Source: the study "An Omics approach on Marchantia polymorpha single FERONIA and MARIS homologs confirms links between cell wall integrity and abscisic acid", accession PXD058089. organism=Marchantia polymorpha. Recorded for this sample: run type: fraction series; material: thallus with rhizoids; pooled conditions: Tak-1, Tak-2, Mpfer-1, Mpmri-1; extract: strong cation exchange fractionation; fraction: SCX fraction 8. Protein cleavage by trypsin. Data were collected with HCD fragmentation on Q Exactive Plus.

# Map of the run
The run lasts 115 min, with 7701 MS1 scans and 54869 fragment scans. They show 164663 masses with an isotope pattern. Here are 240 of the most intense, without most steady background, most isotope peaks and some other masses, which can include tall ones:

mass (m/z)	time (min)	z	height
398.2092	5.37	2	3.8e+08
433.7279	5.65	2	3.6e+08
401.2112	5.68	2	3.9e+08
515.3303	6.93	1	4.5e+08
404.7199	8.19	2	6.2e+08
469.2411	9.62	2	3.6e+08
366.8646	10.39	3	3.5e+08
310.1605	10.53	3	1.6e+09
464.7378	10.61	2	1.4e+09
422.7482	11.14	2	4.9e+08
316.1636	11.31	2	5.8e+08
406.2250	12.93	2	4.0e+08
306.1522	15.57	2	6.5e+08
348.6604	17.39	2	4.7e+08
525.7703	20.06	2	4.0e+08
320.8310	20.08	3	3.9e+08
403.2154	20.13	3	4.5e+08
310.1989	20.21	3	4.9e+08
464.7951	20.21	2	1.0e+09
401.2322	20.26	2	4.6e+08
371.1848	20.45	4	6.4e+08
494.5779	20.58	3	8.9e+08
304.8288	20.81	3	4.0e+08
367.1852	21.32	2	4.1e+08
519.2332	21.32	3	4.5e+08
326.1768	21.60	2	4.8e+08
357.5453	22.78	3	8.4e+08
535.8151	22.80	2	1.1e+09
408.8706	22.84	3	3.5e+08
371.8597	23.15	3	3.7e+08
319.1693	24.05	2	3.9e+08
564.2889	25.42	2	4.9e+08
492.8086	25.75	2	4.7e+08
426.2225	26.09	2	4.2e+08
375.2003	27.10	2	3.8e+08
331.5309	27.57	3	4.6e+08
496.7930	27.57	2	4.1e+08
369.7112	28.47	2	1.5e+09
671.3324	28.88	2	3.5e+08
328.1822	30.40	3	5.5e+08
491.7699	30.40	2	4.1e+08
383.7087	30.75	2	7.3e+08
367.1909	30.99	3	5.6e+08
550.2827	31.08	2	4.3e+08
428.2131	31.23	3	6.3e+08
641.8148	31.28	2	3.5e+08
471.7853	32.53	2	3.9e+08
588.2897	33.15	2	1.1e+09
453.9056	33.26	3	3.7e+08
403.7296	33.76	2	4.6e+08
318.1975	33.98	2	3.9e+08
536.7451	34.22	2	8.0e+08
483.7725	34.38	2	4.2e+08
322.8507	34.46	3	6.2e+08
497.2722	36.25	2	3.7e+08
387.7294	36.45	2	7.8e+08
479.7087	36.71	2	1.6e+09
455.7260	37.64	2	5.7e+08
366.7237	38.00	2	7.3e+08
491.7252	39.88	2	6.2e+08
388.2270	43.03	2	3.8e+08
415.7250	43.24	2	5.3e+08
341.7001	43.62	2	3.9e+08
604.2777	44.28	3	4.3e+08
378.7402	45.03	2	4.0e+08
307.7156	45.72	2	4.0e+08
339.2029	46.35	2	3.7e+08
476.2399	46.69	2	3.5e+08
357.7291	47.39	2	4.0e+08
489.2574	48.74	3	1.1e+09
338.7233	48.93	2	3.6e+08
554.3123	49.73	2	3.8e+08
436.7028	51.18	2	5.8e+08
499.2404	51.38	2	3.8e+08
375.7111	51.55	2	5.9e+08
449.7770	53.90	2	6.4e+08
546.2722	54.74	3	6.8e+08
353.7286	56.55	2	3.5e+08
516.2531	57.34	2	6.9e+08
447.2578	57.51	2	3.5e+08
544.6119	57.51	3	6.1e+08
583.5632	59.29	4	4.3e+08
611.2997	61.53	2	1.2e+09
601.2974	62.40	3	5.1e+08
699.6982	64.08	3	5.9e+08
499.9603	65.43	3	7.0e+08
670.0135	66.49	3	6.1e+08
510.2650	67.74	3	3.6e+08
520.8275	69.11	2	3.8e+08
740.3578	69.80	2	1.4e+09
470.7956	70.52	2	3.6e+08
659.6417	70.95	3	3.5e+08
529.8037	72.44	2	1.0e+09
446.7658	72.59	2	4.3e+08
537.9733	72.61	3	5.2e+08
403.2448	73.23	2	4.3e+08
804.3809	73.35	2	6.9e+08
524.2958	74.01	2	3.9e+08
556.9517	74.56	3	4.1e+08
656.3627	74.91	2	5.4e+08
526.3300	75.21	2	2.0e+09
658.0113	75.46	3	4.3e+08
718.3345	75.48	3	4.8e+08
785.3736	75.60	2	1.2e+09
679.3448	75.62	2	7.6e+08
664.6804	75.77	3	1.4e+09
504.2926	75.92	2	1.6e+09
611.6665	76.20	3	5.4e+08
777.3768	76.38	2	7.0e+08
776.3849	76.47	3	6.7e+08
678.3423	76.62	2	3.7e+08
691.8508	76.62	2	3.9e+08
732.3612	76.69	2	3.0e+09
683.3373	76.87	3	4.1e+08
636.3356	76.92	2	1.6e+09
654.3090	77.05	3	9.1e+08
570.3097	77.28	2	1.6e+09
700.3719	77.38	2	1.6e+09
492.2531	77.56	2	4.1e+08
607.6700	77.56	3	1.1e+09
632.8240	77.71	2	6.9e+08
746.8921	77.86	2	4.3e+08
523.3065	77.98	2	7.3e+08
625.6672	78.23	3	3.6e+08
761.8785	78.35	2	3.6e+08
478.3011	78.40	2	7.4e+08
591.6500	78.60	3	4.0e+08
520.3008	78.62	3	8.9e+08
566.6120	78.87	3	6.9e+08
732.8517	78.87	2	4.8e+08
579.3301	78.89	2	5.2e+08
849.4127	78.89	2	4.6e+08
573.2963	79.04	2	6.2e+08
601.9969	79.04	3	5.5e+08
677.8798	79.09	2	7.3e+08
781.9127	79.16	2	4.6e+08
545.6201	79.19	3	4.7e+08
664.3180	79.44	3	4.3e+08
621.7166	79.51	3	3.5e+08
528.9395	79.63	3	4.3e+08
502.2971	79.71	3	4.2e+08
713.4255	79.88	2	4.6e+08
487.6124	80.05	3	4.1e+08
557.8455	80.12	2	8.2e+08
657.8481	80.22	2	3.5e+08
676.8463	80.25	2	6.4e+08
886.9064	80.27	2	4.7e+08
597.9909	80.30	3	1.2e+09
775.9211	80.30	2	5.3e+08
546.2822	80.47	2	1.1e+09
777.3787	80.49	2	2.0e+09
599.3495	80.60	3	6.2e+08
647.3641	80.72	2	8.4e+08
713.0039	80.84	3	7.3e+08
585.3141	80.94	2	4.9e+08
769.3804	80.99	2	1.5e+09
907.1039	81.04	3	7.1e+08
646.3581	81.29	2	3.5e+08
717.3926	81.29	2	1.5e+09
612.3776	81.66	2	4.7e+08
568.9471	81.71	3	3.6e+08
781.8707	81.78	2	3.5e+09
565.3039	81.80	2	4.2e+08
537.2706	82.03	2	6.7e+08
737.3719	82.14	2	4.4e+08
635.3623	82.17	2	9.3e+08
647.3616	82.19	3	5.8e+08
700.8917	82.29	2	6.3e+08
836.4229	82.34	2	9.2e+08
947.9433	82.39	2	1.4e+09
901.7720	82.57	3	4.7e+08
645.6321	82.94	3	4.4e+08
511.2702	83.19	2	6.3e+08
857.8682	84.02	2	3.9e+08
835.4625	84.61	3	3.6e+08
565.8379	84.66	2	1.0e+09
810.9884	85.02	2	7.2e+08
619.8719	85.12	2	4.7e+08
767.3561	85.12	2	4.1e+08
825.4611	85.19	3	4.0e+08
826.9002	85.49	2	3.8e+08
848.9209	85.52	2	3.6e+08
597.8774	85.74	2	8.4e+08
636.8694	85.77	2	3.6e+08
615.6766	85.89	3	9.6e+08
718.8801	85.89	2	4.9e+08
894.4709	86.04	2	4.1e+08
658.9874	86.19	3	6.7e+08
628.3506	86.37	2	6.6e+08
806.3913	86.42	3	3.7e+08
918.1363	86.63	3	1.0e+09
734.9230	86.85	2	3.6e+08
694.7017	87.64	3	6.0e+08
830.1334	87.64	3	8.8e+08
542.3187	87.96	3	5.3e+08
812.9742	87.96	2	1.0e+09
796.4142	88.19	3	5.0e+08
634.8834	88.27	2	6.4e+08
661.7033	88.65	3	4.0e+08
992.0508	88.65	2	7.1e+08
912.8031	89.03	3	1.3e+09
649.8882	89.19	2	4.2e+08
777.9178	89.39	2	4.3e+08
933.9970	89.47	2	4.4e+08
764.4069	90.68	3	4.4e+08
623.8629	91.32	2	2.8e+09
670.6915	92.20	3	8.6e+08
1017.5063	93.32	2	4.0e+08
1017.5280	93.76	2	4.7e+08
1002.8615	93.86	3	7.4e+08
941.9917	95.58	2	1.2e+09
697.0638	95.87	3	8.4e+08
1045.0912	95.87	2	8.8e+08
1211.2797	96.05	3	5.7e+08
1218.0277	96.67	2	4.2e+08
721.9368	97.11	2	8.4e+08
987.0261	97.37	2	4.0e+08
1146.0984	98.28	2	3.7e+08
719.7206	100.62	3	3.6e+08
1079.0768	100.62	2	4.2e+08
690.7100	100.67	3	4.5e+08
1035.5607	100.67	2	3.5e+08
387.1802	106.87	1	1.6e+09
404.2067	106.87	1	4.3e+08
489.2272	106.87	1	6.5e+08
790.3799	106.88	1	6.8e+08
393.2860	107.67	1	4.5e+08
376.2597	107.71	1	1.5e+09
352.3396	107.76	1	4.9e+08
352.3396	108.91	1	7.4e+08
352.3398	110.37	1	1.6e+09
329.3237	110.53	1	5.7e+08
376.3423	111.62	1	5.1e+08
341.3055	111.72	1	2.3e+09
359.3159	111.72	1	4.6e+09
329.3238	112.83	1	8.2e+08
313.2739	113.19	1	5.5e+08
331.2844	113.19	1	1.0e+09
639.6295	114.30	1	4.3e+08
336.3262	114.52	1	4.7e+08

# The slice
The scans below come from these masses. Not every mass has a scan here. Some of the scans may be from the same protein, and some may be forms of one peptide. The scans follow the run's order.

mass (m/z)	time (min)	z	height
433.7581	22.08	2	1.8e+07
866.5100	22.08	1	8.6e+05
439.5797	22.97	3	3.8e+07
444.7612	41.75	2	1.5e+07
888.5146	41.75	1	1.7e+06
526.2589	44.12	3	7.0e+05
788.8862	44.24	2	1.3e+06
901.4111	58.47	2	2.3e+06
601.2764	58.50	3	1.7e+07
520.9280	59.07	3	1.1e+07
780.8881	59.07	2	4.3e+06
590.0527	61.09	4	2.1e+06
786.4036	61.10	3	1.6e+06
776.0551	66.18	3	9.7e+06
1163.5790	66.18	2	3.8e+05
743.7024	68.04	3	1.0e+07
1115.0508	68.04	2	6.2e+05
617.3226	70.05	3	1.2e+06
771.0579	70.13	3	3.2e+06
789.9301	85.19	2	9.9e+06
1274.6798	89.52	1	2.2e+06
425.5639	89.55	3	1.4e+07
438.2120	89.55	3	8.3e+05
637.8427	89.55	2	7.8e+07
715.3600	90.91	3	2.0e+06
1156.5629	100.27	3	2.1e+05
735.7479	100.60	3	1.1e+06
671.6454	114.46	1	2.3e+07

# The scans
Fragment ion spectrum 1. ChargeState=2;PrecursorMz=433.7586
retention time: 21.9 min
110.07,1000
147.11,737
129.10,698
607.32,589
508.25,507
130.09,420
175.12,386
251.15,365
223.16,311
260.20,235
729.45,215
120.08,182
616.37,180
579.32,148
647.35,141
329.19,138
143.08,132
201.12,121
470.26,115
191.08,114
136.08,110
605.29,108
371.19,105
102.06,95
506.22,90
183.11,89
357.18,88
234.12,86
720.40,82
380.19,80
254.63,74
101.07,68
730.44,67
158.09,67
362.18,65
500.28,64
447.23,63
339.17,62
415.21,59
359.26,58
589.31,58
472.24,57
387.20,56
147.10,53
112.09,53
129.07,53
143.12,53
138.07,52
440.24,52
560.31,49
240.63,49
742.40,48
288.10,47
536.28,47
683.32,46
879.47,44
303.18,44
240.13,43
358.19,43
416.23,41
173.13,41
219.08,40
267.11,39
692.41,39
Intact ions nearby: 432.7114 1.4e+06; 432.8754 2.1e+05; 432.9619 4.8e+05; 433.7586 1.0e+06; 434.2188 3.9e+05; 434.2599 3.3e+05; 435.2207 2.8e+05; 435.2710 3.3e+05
What each peak is:
mz,ion
101.07,immonium Q
102.06,immonium E
110.07,immonium H
129.10,y1-H2O
130.09,y1-NH3
147.11,y1
223.16,a2
251.15,b2
254.63,b4++
260.20,y2
357.18,internal-EQV
359.26,y3
362.18,b3-H2O
371.19,internal-LEQ
380.19,b3
470.26,internal-LEQV
508.25,b4
579.32,a5
589.31,b5-H2O
607.32,b5
616.37,y5
692.41,a6
720.40,b6
729.45,y6
Rank 1: HLEQVIK
Assignment confidence: 0.99
Lower-ranked matches: none close

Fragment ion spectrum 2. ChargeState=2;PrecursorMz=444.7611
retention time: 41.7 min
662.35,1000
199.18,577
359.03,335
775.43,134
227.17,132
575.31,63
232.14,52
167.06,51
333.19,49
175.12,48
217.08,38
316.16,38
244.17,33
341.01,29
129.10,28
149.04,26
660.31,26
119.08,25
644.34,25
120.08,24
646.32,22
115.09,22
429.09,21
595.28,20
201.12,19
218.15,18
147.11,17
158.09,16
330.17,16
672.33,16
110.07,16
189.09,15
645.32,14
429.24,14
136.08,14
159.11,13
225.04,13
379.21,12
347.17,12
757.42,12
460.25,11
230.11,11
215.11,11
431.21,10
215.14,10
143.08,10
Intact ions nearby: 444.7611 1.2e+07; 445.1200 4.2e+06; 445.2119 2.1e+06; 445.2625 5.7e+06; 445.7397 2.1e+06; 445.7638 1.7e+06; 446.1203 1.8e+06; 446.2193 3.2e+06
What each peak is:
mz,ion
158.09,y1-NH3
175.12,y1
189.09,internal-SE-CO
199.18,a2
201.12,internal-IS
215.11,y2-NH3
215.14,internal-IT
217.08,internal-SE
227.17,b2
232.14,y2
316.16,y3-NH3
330.17,internal-ISE
333.19,y3
379.21,y7-H2O++
429.24,y4-NH3
431.21,internal-SEIT
575.31,y5
644.34,y6-H2O
645.32,y6-NH3
662.35,y6
757.42,y7-H2O
775.43,y7
Rank 1: IISEITGR
Assignment confidence: 0.99
Lower-ranked matches: none close

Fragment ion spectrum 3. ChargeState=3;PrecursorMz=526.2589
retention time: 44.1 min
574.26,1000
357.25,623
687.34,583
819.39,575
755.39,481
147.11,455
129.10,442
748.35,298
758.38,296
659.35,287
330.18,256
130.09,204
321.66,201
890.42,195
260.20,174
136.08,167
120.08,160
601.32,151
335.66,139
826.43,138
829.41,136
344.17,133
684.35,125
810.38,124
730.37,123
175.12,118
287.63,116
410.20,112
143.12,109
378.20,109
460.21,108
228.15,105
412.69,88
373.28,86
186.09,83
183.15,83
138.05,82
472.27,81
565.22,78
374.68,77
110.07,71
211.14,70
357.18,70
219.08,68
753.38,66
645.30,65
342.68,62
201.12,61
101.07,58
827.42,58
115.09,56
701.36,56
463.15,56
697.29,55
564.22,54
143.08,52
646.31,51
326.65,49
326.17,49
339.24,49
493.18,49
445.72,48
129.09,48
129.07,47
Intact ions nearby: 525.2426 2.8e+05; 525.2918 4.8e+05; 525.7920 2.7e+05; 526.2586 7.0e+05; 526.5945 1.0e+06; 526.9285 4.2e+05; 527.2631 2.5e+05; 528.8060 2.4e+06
What each peak is:
mz,ion
115.09,internal-AA-CO
129.10,y1-H2O
130.09,y1-NH3
143.08,internal-AA
147.11,y1
183.15,internal-PL-CO
211.14,internal-PL
219.08,internal-AM(ox)
260.20,y2
287.63,b5++
326.17,internal-DPL
335.66,b6-NH3++
339.24,y3-H2O
342.68,y6-CH4SO++
344.17,b6++
357.25,y3
374.68,y6++
378.20,y7-CH4SO++
410.20,y7++
445.72,y8++
460.21,b4
472.27,y4
574.26,b5
601.32,y5
659.35,a6
684.35,y6-CH4SO
687.34,b6
748.35,y6
755.39,y7-CH4SO
758.38,b7
819.39,y7
826.43,y8-CH4SO
829.41,b8
890.42,y8
Rank 1: SRSENLAAM(ox)EDPLK
Assignment confidence: 0.99
Lower-ranked matches: none close

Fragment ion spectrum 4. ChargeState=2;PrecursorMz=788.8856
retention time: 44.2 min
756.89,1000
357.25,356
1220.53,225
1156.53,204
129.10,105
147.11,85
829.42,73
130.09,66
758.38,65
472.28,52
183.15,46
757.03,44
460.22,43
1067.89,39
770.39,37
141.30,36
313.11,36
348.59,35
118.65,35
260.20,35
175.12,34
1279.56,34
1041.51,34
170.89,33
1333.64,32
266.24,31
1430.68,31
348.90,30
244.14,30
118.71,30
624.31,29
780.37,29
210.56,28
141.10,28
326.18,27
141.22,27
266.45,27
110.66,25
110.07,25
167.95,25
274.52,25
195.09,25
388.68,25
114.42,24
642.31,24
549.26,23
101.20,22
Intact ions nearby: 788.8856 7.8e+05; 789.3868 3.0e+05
The same neutral mass as scan 3, in a different charge state and at about the same time. Shared peaks include scan 3's b4, b7, b8, y1, y2, y3 and y4.
What each peak is:
mz,ion
129.10,y1-H2O
130.09,y1-NH3
147.11,y1
244.14,b2
260.20,y2
357.25,y3
460.22,b4
472.28,y4
756.89,precursor-CH4SO++
758.38,b7
780.37,precursor-NH3++
829.42,b8
1156.53,b11-CH4SO
1220.53,b11
1333.64,y12
1430.68,b13
Rank 1: SRSENLAAM(ox)EDPLK
Assignment confidence: 0.99
Lower-ranked matches: none close

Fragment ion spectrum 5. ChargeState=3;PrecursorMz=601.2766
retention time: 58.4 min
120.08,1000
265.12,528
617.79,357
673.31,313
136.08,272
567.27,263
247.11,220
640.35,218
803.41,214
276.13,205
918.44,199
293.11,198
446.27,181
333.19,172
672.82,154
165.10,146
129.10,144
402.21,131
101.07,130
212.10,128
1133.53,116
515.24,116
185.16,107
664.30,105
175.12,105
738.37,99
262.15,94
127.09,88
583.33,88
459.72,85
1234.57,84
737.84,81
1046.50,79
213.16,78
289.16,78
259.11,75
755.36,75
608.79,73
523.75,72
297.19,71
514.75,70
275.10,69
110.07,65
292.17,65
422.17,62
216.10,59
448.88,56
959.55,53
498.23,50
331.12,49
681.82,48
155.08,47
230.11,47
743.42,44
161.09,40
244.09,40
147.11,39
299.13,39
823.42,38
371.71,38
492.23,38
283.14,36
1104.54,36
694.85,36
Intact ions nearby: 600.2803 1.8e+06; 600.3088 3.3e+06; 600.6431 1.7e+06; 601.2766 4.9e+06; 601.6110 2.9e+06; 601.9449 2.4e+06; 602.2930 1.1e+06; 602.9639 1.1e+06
What each peak is:
mz,ion
101.07,immonium Q
110.07,immonium H
120.08,immonium F
136.08,immonium Y
175.12,y1
212.10,internal-QT-H2O
216.10,internal-SQ
230.11,internal-QT
244.09,internal-QD
262.15,y2
265.12,a2
275.10,b2-H2O
276.13,internal-FQ
292.17,y5++
293.11,b2
331.12,internal-SQD
333.19,y3
402.21,y7++
422.17,b3-H2O
446.27,y4
459.72,y8++
514.75,y9-H2O++
515.24,y9-NH3++
523.75,y9++
567.27,y10++
583.33,y5
608.79,y11-H2O++
617.79,y11++
640.35,y6
672.82,y12-H2O++
673.31,y12-NH3++
681.82,y12++
755.36,y13++
803.41,y7
918.44,y8
1046.50,y9
1133.53,y10
1234.57,y11
Rank 1: EYFQTSQDYGHLASR
Assignment confidence: 0.99
Lower-ranked matches: none close

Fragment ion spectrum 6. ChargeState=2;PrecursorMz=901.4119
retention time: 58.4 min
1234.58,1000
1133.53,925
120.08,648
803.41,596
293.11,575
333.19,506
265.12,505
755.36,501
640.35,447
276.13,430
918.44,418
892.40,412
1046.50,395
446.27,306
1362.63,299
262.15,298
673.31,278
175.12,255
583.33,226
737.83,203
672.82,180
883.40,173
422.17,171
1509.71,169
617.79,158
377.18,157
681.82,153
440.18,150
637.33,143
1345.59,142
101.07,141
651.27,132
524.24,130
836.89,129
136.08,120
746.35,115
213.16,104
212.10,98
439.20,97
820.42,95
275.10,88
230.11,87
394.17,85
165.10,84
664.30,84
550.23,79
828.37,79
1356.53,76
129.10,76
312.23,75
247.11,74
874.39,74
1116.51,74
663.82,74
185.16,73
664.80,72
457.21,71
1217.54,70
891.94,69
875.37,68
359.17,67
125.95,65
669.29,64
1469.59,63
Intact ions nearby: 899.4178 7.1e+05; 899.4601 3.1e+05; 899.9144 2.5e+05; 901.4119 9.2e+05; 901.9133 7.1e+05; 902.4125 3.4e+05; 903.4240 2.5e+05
The same neutral mass as scan 5, in a different charge state and at about the same time. Shared peaks include scan 5's y7, y8, y9, y10, y11, y11++, y12++ and y13++.
What each peak is:
mz,ion
101.07,immonium Q
120.08,immonium F
136.08,immonium Y
175.12,y1
212.10,internal-QT-H2O
230.11,internal-QT
262.15,y2
265.12,a2
275.10,b2-H2O
276.13,internal-FQ
293.11,b2
333.19,y3
359.17,internal-FQT-H2O
377.18,internal-FQT
422.17,b3-H2O
439.20,internal-YFQ
440.18,b3
446.27,y4
550.23,b4-H2O
583.33,y5
617.79,y11++
640.35,y6
651.27,b5-H2O
669.29,b5
672.82,y12-H2O++
673.31,y12-NH3++
681.82,y12++
746.35,y13-H2O++
755.36,y13++
803.41,y7
828.37,y14-NH3++
836.89,y14++
892.40,precursor-H2O++
918.44,y8
1046.50,y9
1116.51,y10-NH3
1133.53,y10
1217.54,y11-NH3
1234.58,y11
1362.63,y12
1509.71,y13
Rank 1: EYFQTSQDYGHLASR
Assignment confidence: 0.99
Lower-ranked matches: none close

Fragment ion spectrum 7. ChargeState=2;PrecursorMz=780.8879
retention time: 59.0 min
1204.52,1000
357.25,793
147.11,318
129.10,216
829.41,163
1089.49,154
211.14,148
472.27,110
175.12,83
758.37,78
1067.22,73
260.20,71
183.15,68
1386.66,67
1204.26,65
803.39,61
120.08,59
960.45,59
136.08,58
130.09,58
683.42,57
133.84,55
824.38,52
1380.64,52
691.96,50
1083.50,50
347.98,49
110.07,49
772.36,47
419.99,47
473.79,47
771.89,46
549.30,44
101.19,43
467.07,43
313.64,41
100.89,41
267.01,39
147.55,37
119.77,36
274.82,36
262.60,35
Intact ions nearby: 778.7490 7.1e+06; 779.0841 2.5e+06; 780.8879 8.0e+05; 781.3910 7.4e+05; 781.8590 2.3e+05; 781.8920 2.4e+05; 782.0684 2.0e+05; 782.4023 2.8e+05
Compared with scan 3, this peptide measures about 15.99 Da lighter. The peaks in common include scan 3's b7, b8, y1, y2, y3 and y4. Shifted by that mass: scan 3's y7 to 803.39.
What each peak is:
mz,ion
129.10,y1-H2O
130.09,y1-NH3
147.11,y1
183.15,internal-PL-CO
211.14,internal-PL
260.20,y2
357.25,y3
472.27,y4
758.37,b7
772.36,precursor-NH3++
803.39,y7
829.41,b8
960.45,b9
1089.49,b10
1204.52,b11
Rank 1: SRSENLAAMEDPLK
Assignment confidence: 0.99
Lower-ranked matches: none close

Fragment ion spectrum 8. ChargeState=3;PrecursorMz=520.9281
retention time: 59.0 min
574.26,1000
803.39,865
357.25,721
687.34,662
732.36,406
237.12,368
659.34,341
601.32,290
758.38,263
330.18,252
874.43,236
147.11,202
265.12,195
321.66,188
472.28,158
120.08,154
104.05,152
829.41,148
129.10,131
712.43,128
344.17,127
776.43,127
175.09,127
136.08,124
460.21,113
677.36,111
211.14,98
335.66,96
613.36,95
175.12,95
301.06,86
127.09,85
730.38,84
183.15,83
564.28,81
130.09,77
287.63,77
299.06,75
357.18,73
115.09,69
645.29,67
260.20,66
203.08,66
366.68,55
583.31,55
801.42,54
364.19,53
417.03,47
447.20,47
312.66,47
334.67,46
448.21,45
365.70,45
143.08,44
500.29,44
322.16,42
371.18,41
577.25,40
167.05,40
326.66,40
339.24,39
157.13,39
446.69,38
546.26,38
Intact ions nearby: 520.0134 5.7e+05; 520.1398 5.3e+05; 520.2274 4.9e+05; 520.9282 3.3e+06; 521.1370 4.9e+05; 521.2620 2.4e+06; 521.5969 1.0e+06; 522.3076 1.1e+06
Same neutral mass as scan 7, at another charge and at about the same time. The peaks in common include scan 7's b7, b8, y1, y2, y3, y4 and y7.
What each peak is:
mz,ion
104.05,immonium M
115.09,internal-AA-CO
129.10,y1-H2O
130.09,y1-NH3
143.08,internal-AA
147.11,y1
175.09,internal-AM-CO
183.15,internal-PL-CO
203.08,internal-AM
211.14,internal-PL
260.20,y2
287.63,b5++
335.66,b6-NH3++
339.24,y3-H2O
344.17,b6++
357.25,y3
366.68,y6++
371.18,b7-NH3++
460.21,b4
472.28,y4
546.26,a5
574.26,b5
583.31,y5-H2O
601.32,y5
659.34,a6
687.34,b6
730.38,a7
732.36,y6
758.38,b7
801.42,a8
803.39,y7
829.41,b8
874.43,y8
Rank 1: SRSENLAAMEDPLK
Assignment confidence: 0.99
Lower-ranked matches: none close

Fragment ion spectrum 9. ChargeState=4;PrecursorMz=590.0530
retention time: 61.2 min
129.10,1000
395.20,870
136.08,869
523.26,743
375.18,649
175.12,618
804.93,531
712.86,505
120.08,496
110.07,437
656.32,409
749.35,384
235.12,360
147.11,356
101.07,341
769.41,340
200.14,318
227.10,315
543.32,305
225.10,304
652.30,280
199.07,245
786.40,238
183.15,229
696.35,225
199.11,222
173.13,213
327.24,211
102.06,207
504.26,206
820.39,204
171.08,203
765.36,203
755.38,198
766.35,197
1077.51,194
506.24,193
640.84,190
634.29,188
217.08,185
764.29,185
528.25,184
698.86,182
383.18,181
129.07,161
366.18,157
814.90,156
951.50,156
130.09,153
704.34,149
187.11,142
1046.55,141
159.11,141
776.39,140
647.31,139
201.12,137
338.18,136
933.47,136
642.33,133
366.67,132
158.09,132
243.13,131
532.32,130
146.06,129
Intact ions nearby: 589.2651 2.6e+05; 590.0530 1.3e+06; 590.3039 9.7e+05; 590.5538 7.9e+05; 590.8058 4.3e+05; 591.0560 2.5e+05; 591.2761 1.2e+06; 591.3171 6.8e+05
What each peak is:
mz,ion
101.07,immonium Q
102.06,immonium E
110.07,immonium H
136.08,immonium Y
158.09,y1-NH3
159.11,internal-VS-CO
175.12,y1
187.11,internal-VS
199.07,internal-SE-H2O
199.11,internal-PE-CO
217.08,internal-SE
227.10,internal-PE
235.12,internal-PH
327.24,b3
338.18,y2
366.18,y6-H2O++
366.67,y6-NH3++
375.18,y6++
395.20,y3
506.24,y4-NH3
523.26,y4
532.32,internal-PHLIA
543.32,b5
634.29,y5-H2O
640.84,y11++
647.31,b12-H2O++
652.30,y5
656.32,b12++
696.35,y12-NH3++
704.34,b13-NH3++
712.86,b13++
749.35,y6
769.41,b14++
786.40,b8
804.93,b15++
814.90,y14++
820.39,y7
933.47,y8
1046.55,y9
1077.51,b10
Rank 1: KVVSEADGYQPHLIAPEQGYR
Assignment confidence: 0.99
Lower-ranked matches: none close

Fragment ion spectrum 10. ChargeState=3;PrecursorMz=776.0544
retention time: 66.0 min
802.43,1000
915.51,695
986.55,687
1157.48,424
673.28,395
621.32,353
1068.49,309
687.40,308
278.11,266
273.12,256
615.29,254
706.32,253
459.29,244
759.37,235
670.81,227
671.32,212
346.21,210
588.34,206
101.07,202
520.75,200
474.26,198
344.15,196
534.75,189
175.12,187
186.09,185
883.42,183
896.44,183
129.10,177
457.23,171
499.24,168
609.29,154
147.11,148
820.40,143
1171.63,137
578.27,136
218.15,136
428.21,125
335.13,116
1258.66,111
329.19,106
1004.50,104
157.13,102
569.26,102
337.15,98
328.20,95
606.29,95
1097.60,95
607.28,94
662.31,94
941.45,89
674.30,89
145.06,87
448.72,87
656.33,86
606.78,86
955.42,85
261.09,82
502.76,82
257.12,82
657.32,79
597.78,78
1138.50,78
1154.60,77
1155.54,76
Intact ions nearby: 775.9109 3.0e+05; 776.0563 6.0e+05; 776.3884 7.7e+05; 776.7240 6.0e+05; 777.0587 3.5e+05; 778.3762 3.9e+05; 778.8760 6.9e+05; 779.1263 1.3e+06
What each peak is:
mz,ion
101.07,immonium Q
129.10,y1-H2O
145.06,internal-SG
147.11,y1
186.09,internal-GQ
218.15,y2
273.12,b4++
329.19,y3-NH3
337.15,b5++
346.21,y3
428.21,internal-QAID
457.23,internal-IDVE
459.29,y4
499.24,b9++
534.75,b10++
569.26,b11-H2O++
578.27,b11++
588.34,y5
597.78,b12-H2O++
606.78,b12++
607.28,b12++ iso1
609.29,b5-CH4SO
621.32,y12-NH3++
670.81,b13++
673.28,b5
687.40,y6
706.32,b14++
802.43,y7
820.40,b16++
883.42,b7
915.51,y8
986.55,y9
1004.50,b10-CH4SO
1068.49,b10
1097.60,y10-NH3
1138.50,b11-NH3
1154.60,y11-NH3
1155.54,b11
1171.63,y11
1258.66,y12
Rank 1: IM(ox)M(ox)HQPLGGASGQAIDVEIQAK
Assignment confidence: 0.99
Lower-ranked matches: none close

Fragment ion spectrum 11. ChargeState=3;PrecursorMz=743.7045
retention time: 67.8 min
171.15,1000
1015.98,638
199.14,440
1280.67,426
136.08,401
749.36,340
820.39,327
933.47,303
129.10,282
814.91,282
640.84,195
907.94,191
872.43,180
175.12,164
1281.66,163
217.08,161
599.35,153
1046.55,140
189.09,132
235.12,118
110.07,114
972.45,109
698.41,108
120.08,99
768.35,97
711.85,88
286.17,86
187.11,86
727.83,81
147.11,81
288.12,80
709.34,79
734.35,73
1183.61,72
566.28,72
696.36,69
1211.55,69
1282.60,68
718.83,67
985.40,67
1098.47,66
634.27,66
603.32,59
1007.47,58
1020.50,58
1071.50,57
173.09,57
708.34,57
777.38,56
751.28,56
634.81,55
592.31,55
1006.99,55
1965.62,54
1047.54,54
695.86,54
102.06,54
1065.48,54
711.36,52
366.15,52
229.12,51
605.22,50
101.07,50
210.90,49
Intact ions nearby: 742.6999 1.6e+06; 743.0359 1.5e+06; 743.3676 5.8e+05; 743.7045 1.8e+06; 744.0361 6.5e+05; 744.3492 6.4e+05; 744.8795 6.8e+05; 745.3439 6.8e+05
Compared with scan 9, the neutral mass is about 128.09 Da lighter. The peaks in common include scan 9's y1, y6, y7, y8, y9, y11++ and y14++. Moved by the same mass: scan 9's b3 to 199.14 (b2 here).
What each peak is:
mz,ion
101.07,immonium Q
102.06,immonium E
110.07,immonium H
136.08,immonium Y
171.15,a2
175.12,y1
187.11,internal-VS
189.09,internal-SE-CO
199.14,b2
217.08,internal-SE
235.12,internal-PH
286.17,b3
288.12,internal-SEA
592.31,y10++
640.84,y11++
695.86,y12-H2O++
696.36,b13-H2O++
749.36,y6
777.38,y13-H2O++
814.91,y14++
820.39,y7
872.43,y15++
907.94,y16++
933.47,y8
972.45,y17++
1007.47,y18-NH3++
1015.98,y18++
1046.55,y9
1183.61,y10
1280.67,y11
Rank 1: VVSEADGYQPHLIAPEQGYR
Assignment confidence: 0.99
Lower-ranked matches: none close

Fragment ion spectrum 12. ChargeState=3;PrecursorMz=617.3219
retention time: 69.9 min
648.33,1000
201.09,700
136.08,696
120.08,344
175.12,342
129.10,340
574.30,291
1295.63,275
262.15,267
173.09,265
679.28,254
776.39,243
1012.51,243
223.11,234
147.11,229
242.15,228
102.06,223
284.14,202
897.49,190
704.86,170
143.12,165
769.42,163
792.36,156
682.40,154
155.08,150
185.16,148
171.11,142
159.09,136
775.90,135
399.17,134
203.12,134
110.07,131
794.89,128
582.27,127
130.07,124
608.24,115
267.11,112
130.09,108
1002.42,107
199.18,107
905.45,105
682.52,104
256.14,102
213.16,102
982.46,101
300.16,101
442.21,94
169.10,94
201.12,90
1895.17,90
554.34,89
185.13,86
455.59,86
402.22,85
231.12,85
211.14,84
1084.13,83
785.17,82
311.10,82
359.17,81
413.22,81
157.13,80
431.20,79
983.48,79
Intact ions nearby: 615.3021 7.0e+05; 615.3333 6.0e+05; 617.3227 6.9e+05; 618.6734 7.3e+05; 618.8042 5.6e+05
What each peak is:
mz,ion
102.06,immonium E
129.10,y1-H2O
130.09,y1-NH3
147.11,y1
159.09,immonium W
173.09,a2
201.09,b2
242.15,internal-VAA
300.16,b3
399.17,internal-PWD
554.34,y5
648.33,y13++
682.40,y7
704.86,y14++
769.42,y8
775.90,y16++
897.49,y10
1012.51,y11
1295.63,y13
Rank 1: AEVAALPWDGASGAPRPGK
Assignment confidence: 0.99
Lower-ranked matches: none close

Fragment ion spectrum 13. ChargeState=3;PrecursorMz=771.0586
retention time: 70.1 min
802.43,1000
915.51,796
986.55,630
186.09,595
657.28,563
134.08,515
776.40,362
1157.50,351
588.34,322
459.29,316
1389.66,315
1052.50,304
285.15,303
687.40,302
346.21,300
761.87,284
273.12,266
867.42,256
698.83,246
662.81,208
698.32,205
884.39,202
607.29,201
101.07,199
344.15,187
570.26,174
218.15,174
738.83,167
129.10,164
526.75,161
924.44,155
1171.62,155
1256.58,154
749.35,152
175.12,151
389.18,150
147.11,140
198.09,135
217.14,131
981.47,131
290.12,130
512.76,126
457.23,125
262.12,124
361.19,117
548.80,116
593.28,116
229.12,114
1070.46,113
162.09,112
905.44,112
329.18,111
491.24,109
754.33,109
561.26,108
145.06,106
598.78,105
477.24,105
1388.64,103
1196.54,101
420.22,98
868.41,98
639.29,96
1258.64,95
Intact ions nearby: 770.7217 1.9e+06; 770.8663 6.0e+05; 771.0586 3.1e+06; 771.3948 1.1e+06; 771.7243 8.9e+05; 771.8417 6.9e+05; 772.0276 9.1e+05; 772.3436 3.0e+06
What each peak is:
mz,ion
101.07,immonium Q
129.10,y1-H2O
145.06,internal-SG
147.11,y1
186.09,internal-GQ
217.14,a2
218.15,y2
229.12,internal-ID
273.12,internal-SGQ
329.18,y3-NH3
346.21,y3
457.23,internal-IDVE
459.29,y4
491.24,b9++
526.75,b10++
548.80,y10-H2O++
561.26,b11-H2O++
588.34,y5
598.78,b12++
657.28,b5
662.81,b13++
687.40,y6
698.32,b14++
698.83,b14++ iso1
754.33,b6
802.43,y7
867.42,b7
915.51,y8
924.44,b8
981.47,b9
986.55,y9
1052.50,b10
1171.62,y11
1196.54,b12
Rank 1: IMM(ox)HQPLGGASGQAIDVEIQAK with an M+1 precursor
Assignment confidence: 0.55
Lower-ranked matches: IM(ox)MHQPLGGASGQAIDVEIQAK with an M+1 precursor (confidence 0.35); IMMH(ox)QPLGGASGQAIDVEIQAK with an M+1 precursor (confidence 0.05)

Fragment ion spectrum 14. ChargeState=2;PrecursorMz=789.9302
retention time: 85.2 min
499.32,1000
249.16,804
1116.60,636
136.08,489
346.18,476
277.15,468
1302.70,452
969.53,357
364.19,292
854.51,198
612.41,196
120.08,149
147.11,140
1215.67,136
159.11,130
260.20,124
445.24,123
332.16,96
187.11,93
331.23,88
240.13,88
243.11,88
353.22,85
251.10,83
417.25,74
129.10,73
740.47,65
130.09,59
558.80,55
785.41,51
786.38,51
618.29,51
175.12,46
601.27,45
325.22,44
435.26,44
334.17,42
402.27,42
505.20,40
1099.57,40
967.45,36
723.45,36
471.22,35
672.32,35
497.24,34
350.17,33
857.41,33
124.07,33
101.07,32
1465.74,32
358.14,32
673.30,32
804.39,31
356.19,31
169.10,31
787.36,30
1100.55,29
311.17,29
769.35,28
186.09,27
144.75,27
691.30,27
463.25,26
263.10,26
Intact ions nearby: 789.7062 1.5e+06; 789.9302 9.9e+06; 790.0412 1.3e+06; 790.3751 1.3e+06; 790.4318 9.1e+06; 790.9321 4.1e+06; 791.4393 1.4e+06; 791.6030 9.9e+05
What each peak is:
mz,ion
101.07,immonium Q
120.08,immonium F
129.10,y1-H2O
130.09,y1-NH3
136.08,immonium Y
147.11,y1
159.11,internal-SV-CO
169.10,internal-PA
187.11,internal-SV
240.13,internal-PAA
249.16,a2
251.10,internal-YS
260.20,y2
263.10,internal-FD
277.15,b2
331.23,y3
332.16,internal-YSV-H2O
334.17,internal-SVF
346.18,b3-H2O
350.17,internal-YSV
353.22,internal-LPAA
358.14,internal-DNQ
364.19,b3
402.27,y4
435.26,a4
445.24,b4-H2O
463.25,b4
497.24,internal-YSVF
499.32,y5
505.20,internal-FDNQ
558.80,y10++
612.41,y6
740.47,y7
854.51,y8
967.45,b8
969.53,y9
1099.57,y10-NH3
1116.60,y10
1215.67,y11
1302.70,y12
Rank 1: IYSVFDNQLPAALK
Assignment confidence: 0.99
Lower-ranked matches: none close
Another precursor seems to contribute: ANGLDYAFTQGEDTVLAAM(ox)AHR (3+), giving y1 175.12, b2 186.09, b3 243.11, b4 356.19, y6 672.32, y7 785.41, y10 1100.55

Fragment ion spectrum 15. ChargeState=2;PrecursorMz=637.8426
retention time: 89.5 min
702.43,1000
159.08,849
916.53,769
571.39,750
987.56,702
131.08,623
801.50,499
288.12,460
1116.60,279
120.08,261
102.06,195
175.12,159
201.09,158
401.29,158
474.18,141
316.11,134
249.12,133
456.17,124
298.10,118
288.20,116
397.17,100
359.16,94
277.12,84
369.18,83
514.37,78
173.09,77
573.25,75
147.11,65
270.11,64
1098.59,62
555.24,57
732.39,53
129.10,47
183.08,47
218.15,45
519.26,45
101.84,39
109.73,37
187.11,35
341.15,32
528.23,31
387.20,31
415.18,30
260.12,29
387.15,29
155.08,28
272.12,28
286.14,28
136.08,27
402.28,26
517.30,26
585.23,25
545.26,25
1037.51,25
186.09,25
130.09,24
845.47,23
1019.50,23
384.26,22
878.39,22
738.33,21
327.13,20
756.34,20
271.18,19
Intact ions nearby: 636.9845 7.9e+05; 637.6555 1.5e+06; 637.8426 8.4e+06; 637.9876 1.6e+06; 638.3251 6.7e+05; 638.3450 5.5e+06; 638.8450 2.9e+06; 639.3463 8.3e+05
What each peak is:
mz,ion
102.06,immonium E
131.08,a2
159.08,b2
173.09,internal-AE-CO
175.12,y1
183.08,internal-AE-H2O
201.09,internal-AE
260.12,a3
270.11,b3-H2O
271.18,y2-NH3
272.12,internal-AEA
286.14,internal-ADV
288.12,b3
288.20,y2
298.10,internal-EAD-H2O
316.11,internal-EAD
341.15,b4-H2O
359.16,b4
384.26,y3-NH3
387.15,internal-AEAD
401.29,y3
415.18,internal-EADV
456.17,b5-H2O
474.18,b5
514.37,y4
545.26,a6
555.24,b6-H2O
571.39,y5
573.25,b6
702.43,y6
801.50,y7
916.53,y8
987.56,y9
1098.59,y10-H2O
1116.60,y10
Rank 1: SAEADVMGLLLR
Assignment confidence: 0.99
Lower-ranked matches: none close

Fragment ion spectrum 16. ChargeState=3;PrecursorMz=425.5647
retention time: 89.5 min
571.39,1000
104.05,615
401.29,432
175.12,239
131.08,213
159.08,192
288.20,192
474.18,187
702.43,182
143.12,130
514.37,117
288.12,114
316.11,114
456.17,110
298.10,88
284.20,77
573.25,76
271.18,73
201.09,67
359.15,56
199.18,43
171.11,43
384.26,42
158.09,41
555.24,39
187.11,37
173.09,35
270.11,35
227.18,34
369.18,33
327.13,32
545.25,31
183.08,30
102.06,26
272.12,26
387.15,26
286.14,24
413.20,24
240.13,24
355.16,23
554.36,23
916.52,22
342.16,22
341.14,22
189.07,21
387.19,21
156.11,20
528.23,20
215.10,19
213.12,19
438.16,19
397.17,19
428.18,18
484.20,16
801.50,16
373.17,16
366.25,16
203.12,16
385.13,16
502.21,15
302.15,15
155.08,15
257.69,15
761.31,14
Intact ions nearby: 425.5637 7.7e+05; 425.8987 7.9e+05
The same neutral mass as scan 15, in a different charge state and at about the same time. The peaks in common include that scan's y1, y2, y3, y4, y5, y6, y7 and y8.
What each peak is:
mz,ion
102.06,immonium E
104.05,immonium M
131.08,a2
143.12,internal-GL-CO
158.09,y1-NH3
159.08,b2
171.11,internal-GL
173.09,internal-AE-CO
175.12,y1
183.08,internal-AE-H2O
187.11,internal-DV-CO
189.07,internal-MG
199.18,internal-LL-CO
201.09,internal-AE
215.10,internal-DV
227.18,internal-LL
257.69,y4++
270.11,b3-H2O
271.18,y2-NH3
272.12,internal-AEA
284.20,internal-GLL
286.14,internal-ADV
288.12,b3
288.20,y2
298.10,internal-EAD-H2O
302.15,internal-MGL
316.11,internal-EAD
341.14,b4-H2O
359.15,b4
384.26,y3-NH3
387.15,internal-AEAD
401.29,y3
456.17,b5-H2O
474.18,b5
514.37,y4
545.25,a6
554.36,y5-NH3
555.24,b6-H2O
571.39,y5
573.25,b6
702.43,y6
761.31,b8
801.50,y7
916.52,y8
Rank 1: SAEADVMGLLLR
Assignment confidence: 0.99
Lower-ranked matches: none close

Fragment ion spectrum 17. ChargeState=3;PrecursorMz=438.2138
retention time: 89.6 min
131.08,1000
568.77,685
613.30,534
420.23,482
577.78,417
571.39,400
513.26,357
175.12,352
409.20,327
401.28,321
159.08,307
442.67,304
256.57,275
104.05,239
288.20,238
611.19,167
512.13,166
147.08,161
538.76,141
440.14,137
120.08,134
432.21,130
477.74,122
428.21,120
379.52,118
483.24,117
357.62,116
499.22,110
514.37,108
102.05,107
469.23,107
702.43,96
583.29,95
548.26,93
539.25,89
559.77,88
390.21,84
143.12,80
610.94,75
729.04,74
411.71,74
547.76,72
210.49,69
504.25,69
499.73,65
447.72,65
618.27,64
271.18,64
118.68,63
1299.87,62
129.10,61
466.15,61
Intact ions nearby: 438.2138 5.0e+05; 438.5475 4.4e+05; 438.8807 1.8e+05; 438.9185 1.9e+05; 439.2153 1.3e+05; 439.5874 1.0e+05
Relative to scan 16, the neutral mass is about 37.95 Da heavier. Shared peaks include that scan's b2, y1, y2, y3, y4, y5 and y6. Moved by the same mass: scan 16's b5 to 512.13, b6 to 611.19.
What each peak is:
mz,ion
102.05,immonium E
104.05,immonium M
131.08,a2
159.08,b2
175.12,y1
271.18,y2-NH3
288.20,y2
401.28,y3
409.20,y11+++
432.21,precursor-H2O+++
469.23,y8-NH3++
477.74,y8++
504.25,y9-H2O++
512.13,b5
513.26,y9++
514.37,y4
568.77,y10-H2O++
571.39,y5
577.78,y10++
611.19,b6
613.30,y11++
702.43,y6
Rank 1: SAEADVMGLLLR + a calcium ion in place of two protons (+37.947 Da) (site open)
Assignment confidence: 0.90
Lower-ranked matches: none close

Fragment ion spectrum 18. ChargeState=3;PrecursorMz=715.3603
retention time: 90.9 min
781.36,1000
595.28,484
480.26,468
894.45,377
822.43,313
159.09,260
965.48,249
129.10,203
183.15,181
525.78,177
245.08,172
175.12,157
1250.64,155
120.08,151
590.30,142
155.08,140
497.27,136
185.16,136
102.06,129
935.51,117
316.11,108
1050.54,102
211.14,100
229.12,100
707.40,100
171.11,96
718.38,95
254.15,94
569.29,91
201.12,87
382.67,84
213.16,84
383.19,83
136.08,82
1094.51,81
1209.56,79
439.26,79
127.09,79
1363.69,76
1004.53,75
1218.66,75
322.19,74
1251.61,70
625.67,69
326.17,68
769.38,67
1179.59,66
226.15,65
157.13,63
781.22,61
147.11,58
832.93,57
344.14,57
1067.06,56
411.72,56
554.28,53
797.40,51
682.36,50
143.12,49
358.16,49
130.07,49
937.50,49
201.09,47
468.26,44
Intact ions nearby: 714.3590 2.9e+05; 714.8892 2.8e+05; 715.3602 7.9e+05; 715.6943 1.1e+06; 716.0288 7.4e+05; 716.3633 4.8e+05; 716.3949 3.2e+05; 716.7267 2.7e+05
What each peak is:
mz,ion
102.06,immonium E
120.08,immonium F
127.09,a2
155.08,b2
159.09,immonium W
175.12,y1
183.15,internal-PL-CO
201.09,internal-EA
201.12,internal-LD-CO
211.14,internal-PL
226.15,a3
229.12,internal-LD
245.08,internal-DE
254.15,b3
316.11,internal-DEA
322.19,y2
326.17,internal-DPL
344.14,internal-DLD
358.16,internal-LDE
382.67,y6-NH3++
411.72,b8++
439.26,internal-PLDL
468.26,b9++
480.26,y4
497.27,b5
525.78,b10++
554.28,internal-PLDLD
590.30,b11++
595.28,y5
682.36,b13++
707.40,b7
781.36,y6
822.43,b8
894.45,y7
935.51,b9
965.48,y8
1050.54,b10
1094.51,y9
1179.59,b11
1209.56,y10
1250.64,b12
1363.69,b13
Rank 1: GPVKDPLDLDEALWDGTFR
Assignment confidence: 0.99
Lower-ranked matches: none close

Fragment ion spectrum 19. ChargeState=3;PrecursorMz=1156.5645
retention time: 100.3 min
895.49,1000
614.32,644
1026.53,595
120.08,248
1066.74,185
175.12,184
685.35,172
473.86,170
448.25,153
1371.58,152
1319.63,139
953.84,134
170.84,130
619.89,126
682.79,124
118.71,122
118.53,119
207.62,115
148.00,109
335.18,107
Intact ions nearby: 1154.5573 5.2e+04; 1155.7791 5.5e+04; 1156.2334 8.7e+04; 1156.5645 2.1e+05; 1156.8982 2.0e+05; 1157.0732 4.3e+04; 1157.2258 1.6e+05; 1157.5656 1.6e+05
What each peak is:
mz,ion
175.12,y1
448.25,y8++
614.32,y5
685.35,y6
895.49,y8
1026.53,y9
1371.58,b12
Rank 1: YMSPVEAMEYGLLDGVIDQDTIMPLAPNVER with an M+1 precursor
Assignment confidence: 0.60
Lower-ranked matches: none close

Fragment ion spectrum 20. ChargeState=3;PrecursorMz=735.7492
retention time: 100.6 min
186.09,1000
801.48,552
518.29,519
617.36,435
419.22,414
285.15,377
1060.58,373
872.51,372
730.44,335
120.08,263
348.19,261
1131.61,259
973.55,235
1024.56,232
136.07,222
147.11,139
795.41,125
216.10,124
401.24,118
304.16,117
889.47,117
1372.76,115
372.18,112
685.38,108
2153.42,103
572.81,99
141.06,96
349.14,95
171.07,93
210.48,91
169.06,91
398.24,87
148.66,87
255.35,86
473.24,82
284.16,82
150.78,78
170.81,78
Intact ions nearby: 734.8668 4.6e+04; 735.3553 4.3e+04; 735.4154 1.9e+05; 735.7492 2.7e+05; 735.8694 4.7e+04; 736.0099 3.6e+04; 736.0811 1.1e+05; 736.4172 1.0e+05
What each peak is:
mz,ion
120.08,immonium F
147.11,y1
169.06,b2-NH3
186.09,b2
285.15,b3
304.16,internal-VFG
348.19,y4
372.18,b4
401.24,y9++
419.22,y5
473.24,b5
518.29,y6
617.36,y7
685.38,b7
730.44,y8
801.48,y9
872.51,y10
889.47,b9
973.55,y11
1060.58,y12
1131.61,y13
1372.76,y16
Rank 1: ANVSTIVFGLAASTAAIVVAGGSK with an M+1 precursor
Assignment confidence: 0.99
Lower-ranked matches: none close

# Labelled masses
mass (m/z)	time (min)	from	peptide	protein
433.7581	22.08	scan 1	HLEQVIK	Dynamin-related protein 1E (A0AAF6B8B5)
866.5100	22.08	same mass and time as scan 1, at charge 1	HLEQVIK	Dynamin-related protein 1E (A0AAF6B8B5)
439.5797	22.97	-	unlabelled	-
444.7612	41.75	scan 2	IISEITGR	ATP-dependent Clp protease proteolytic subunit (A0A176VID4)
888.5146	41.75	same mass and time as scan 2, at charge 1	IISEITGR	ATP-dependent Clp protease proteolytic subunit (A0A176VID4)
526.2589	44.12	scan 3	SRSENLAAM(ox)EDPLK	ATP-dependent Clp protease proteolytic subunit (A0A176VID4)
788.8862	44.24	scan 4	SRSENLAAM(ox)EDPLK	ATP-dependent Clp protease proteolytic subunit (A0A176VID4)
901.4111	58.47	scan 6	EYFQTSQDYGHLASR	Dynamin-related protein 1E (A0AAF6B8B5)
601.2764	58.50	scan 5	EYFQTSQDYGHLASR	Dynamin-related protein 1E (A0AAF6B8B5)
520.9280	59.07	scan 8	SRSENLAAMEDPLK	ATP-dependent Clp protease proteolytic subunit (A0A176VID4)
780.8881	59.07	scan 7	SRSENLAAMEDPLK	ATP-dependent Clp protease proteolytic subunit (A0A176VID4)
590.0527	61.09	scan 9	KVVSEADGYQPHLIAPEQGYR	Dynamin-related protein 1E (A0AAF6B8B5)
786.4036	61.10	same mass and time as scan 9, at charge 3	KVVSEADGYQPHLIAPEQGYR	Dynamin-related protein 1E (A0AAF6B8B5)
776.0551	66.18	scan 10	IM(ox)M(ox)HQPLGGASGQAIDVEIQAK	ATP-dependent Clp protease proteolytic subunit (A0A176VID4)
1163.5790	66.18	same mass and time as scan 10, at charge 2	IM(ox)M(ox)HQPLGGASGQAIDVEIQAK	ATP-dependent Clp protease proteolytic subunit (A0A176VID4)
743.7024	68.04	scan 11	VVSEADGYQPHLIAPEQGYR	Dynamin-related protein 1E (A0AAF6B8B5)
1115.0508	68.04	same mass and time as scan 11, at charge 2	VVSEADGYQPHLIAPEQGYR	Dynamin-related protein 1E (A0AAF6B8B5)
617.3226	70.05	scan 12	AEVAALPWDGASGAPRPGK	Uncharacterized protein (A0A176W6Q8)
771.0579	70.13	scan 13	IMM(ox)HQPLGGASGQAIDVEIQAK with an M+1 precursor (site uncertain)	ATP-dependent Clp protease proteolytic subunit (A0A176VID4)
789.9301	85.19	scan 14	IYSVFDNQLPAALK	Dynamin-related protein 1E (A0AAF6B8B5)
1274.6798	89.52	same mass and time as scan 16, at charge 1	SAEADVMGLLLR	ATP-dependent Clp protease proteolytic subunit (A0A176VID4)
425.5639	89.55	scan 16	SAEADVMGLLLR	ATP-dependent Clp protease proteolytic subunit (A0A176VID4)
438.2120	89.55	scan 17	SAEADVMGLLLR with a calcium ion in place of two protons (+37.947 Da) (unlocalised)	ATP-dependent Clp protease proteolytic subunit (A0A176VID4)
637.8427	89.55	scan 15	SAEADVMGLLLR	ATP-dependent Clp protease proteolytic subunit (A0A176VID4)
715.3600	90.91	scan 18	GPVKDPLDLDEALWDGTFR	Uncharacterized protein (A0A176W6Q8)
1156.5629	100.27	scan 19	YMSPVEAMEYGLLDGVIDQDTIMPLAPNVER with an M+1 precursor (uncertain)	ATP-dependent Clp protease proteolytic subunit (A0A176VID4), if the peptide is right
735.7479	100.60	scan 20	ANVSTIVFGLAASTAAIVVAGGSK with an M+1 precursor	ATP-dependent Clp protease proteolytic subunit (A0A176VID4)
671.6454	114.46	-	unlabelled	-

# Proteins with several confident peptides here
- Scans 1, 5, 6, 9, 11 and 14: 5 peptides of Dynamin-related protein 1E (Mp_4g10080, A0AAF6B8B5). These scans cover residues 262-276, 289-295, 359-372 and 387-407 of its 646 residues.
- Scans 2, 3, 4, 7, 8, 10, 13, 15, 16, 17 and 20: 5 peptides of ATP-dependent Clp protease proteolytic subunit (AXG93_154s1140, A0A176VID4). These scans cover residues 103-114, 174-197, 208-229, 241-248 and 295-308 of its 320 residues. Scan 19 may belong here too.
- Scans 12 and 18: 2 peptides of Uncharacterized protein (AXG93_1617s1030, A0A176W6Q8). These scans cover residues 49-67 and 108-126 of its 277 residues.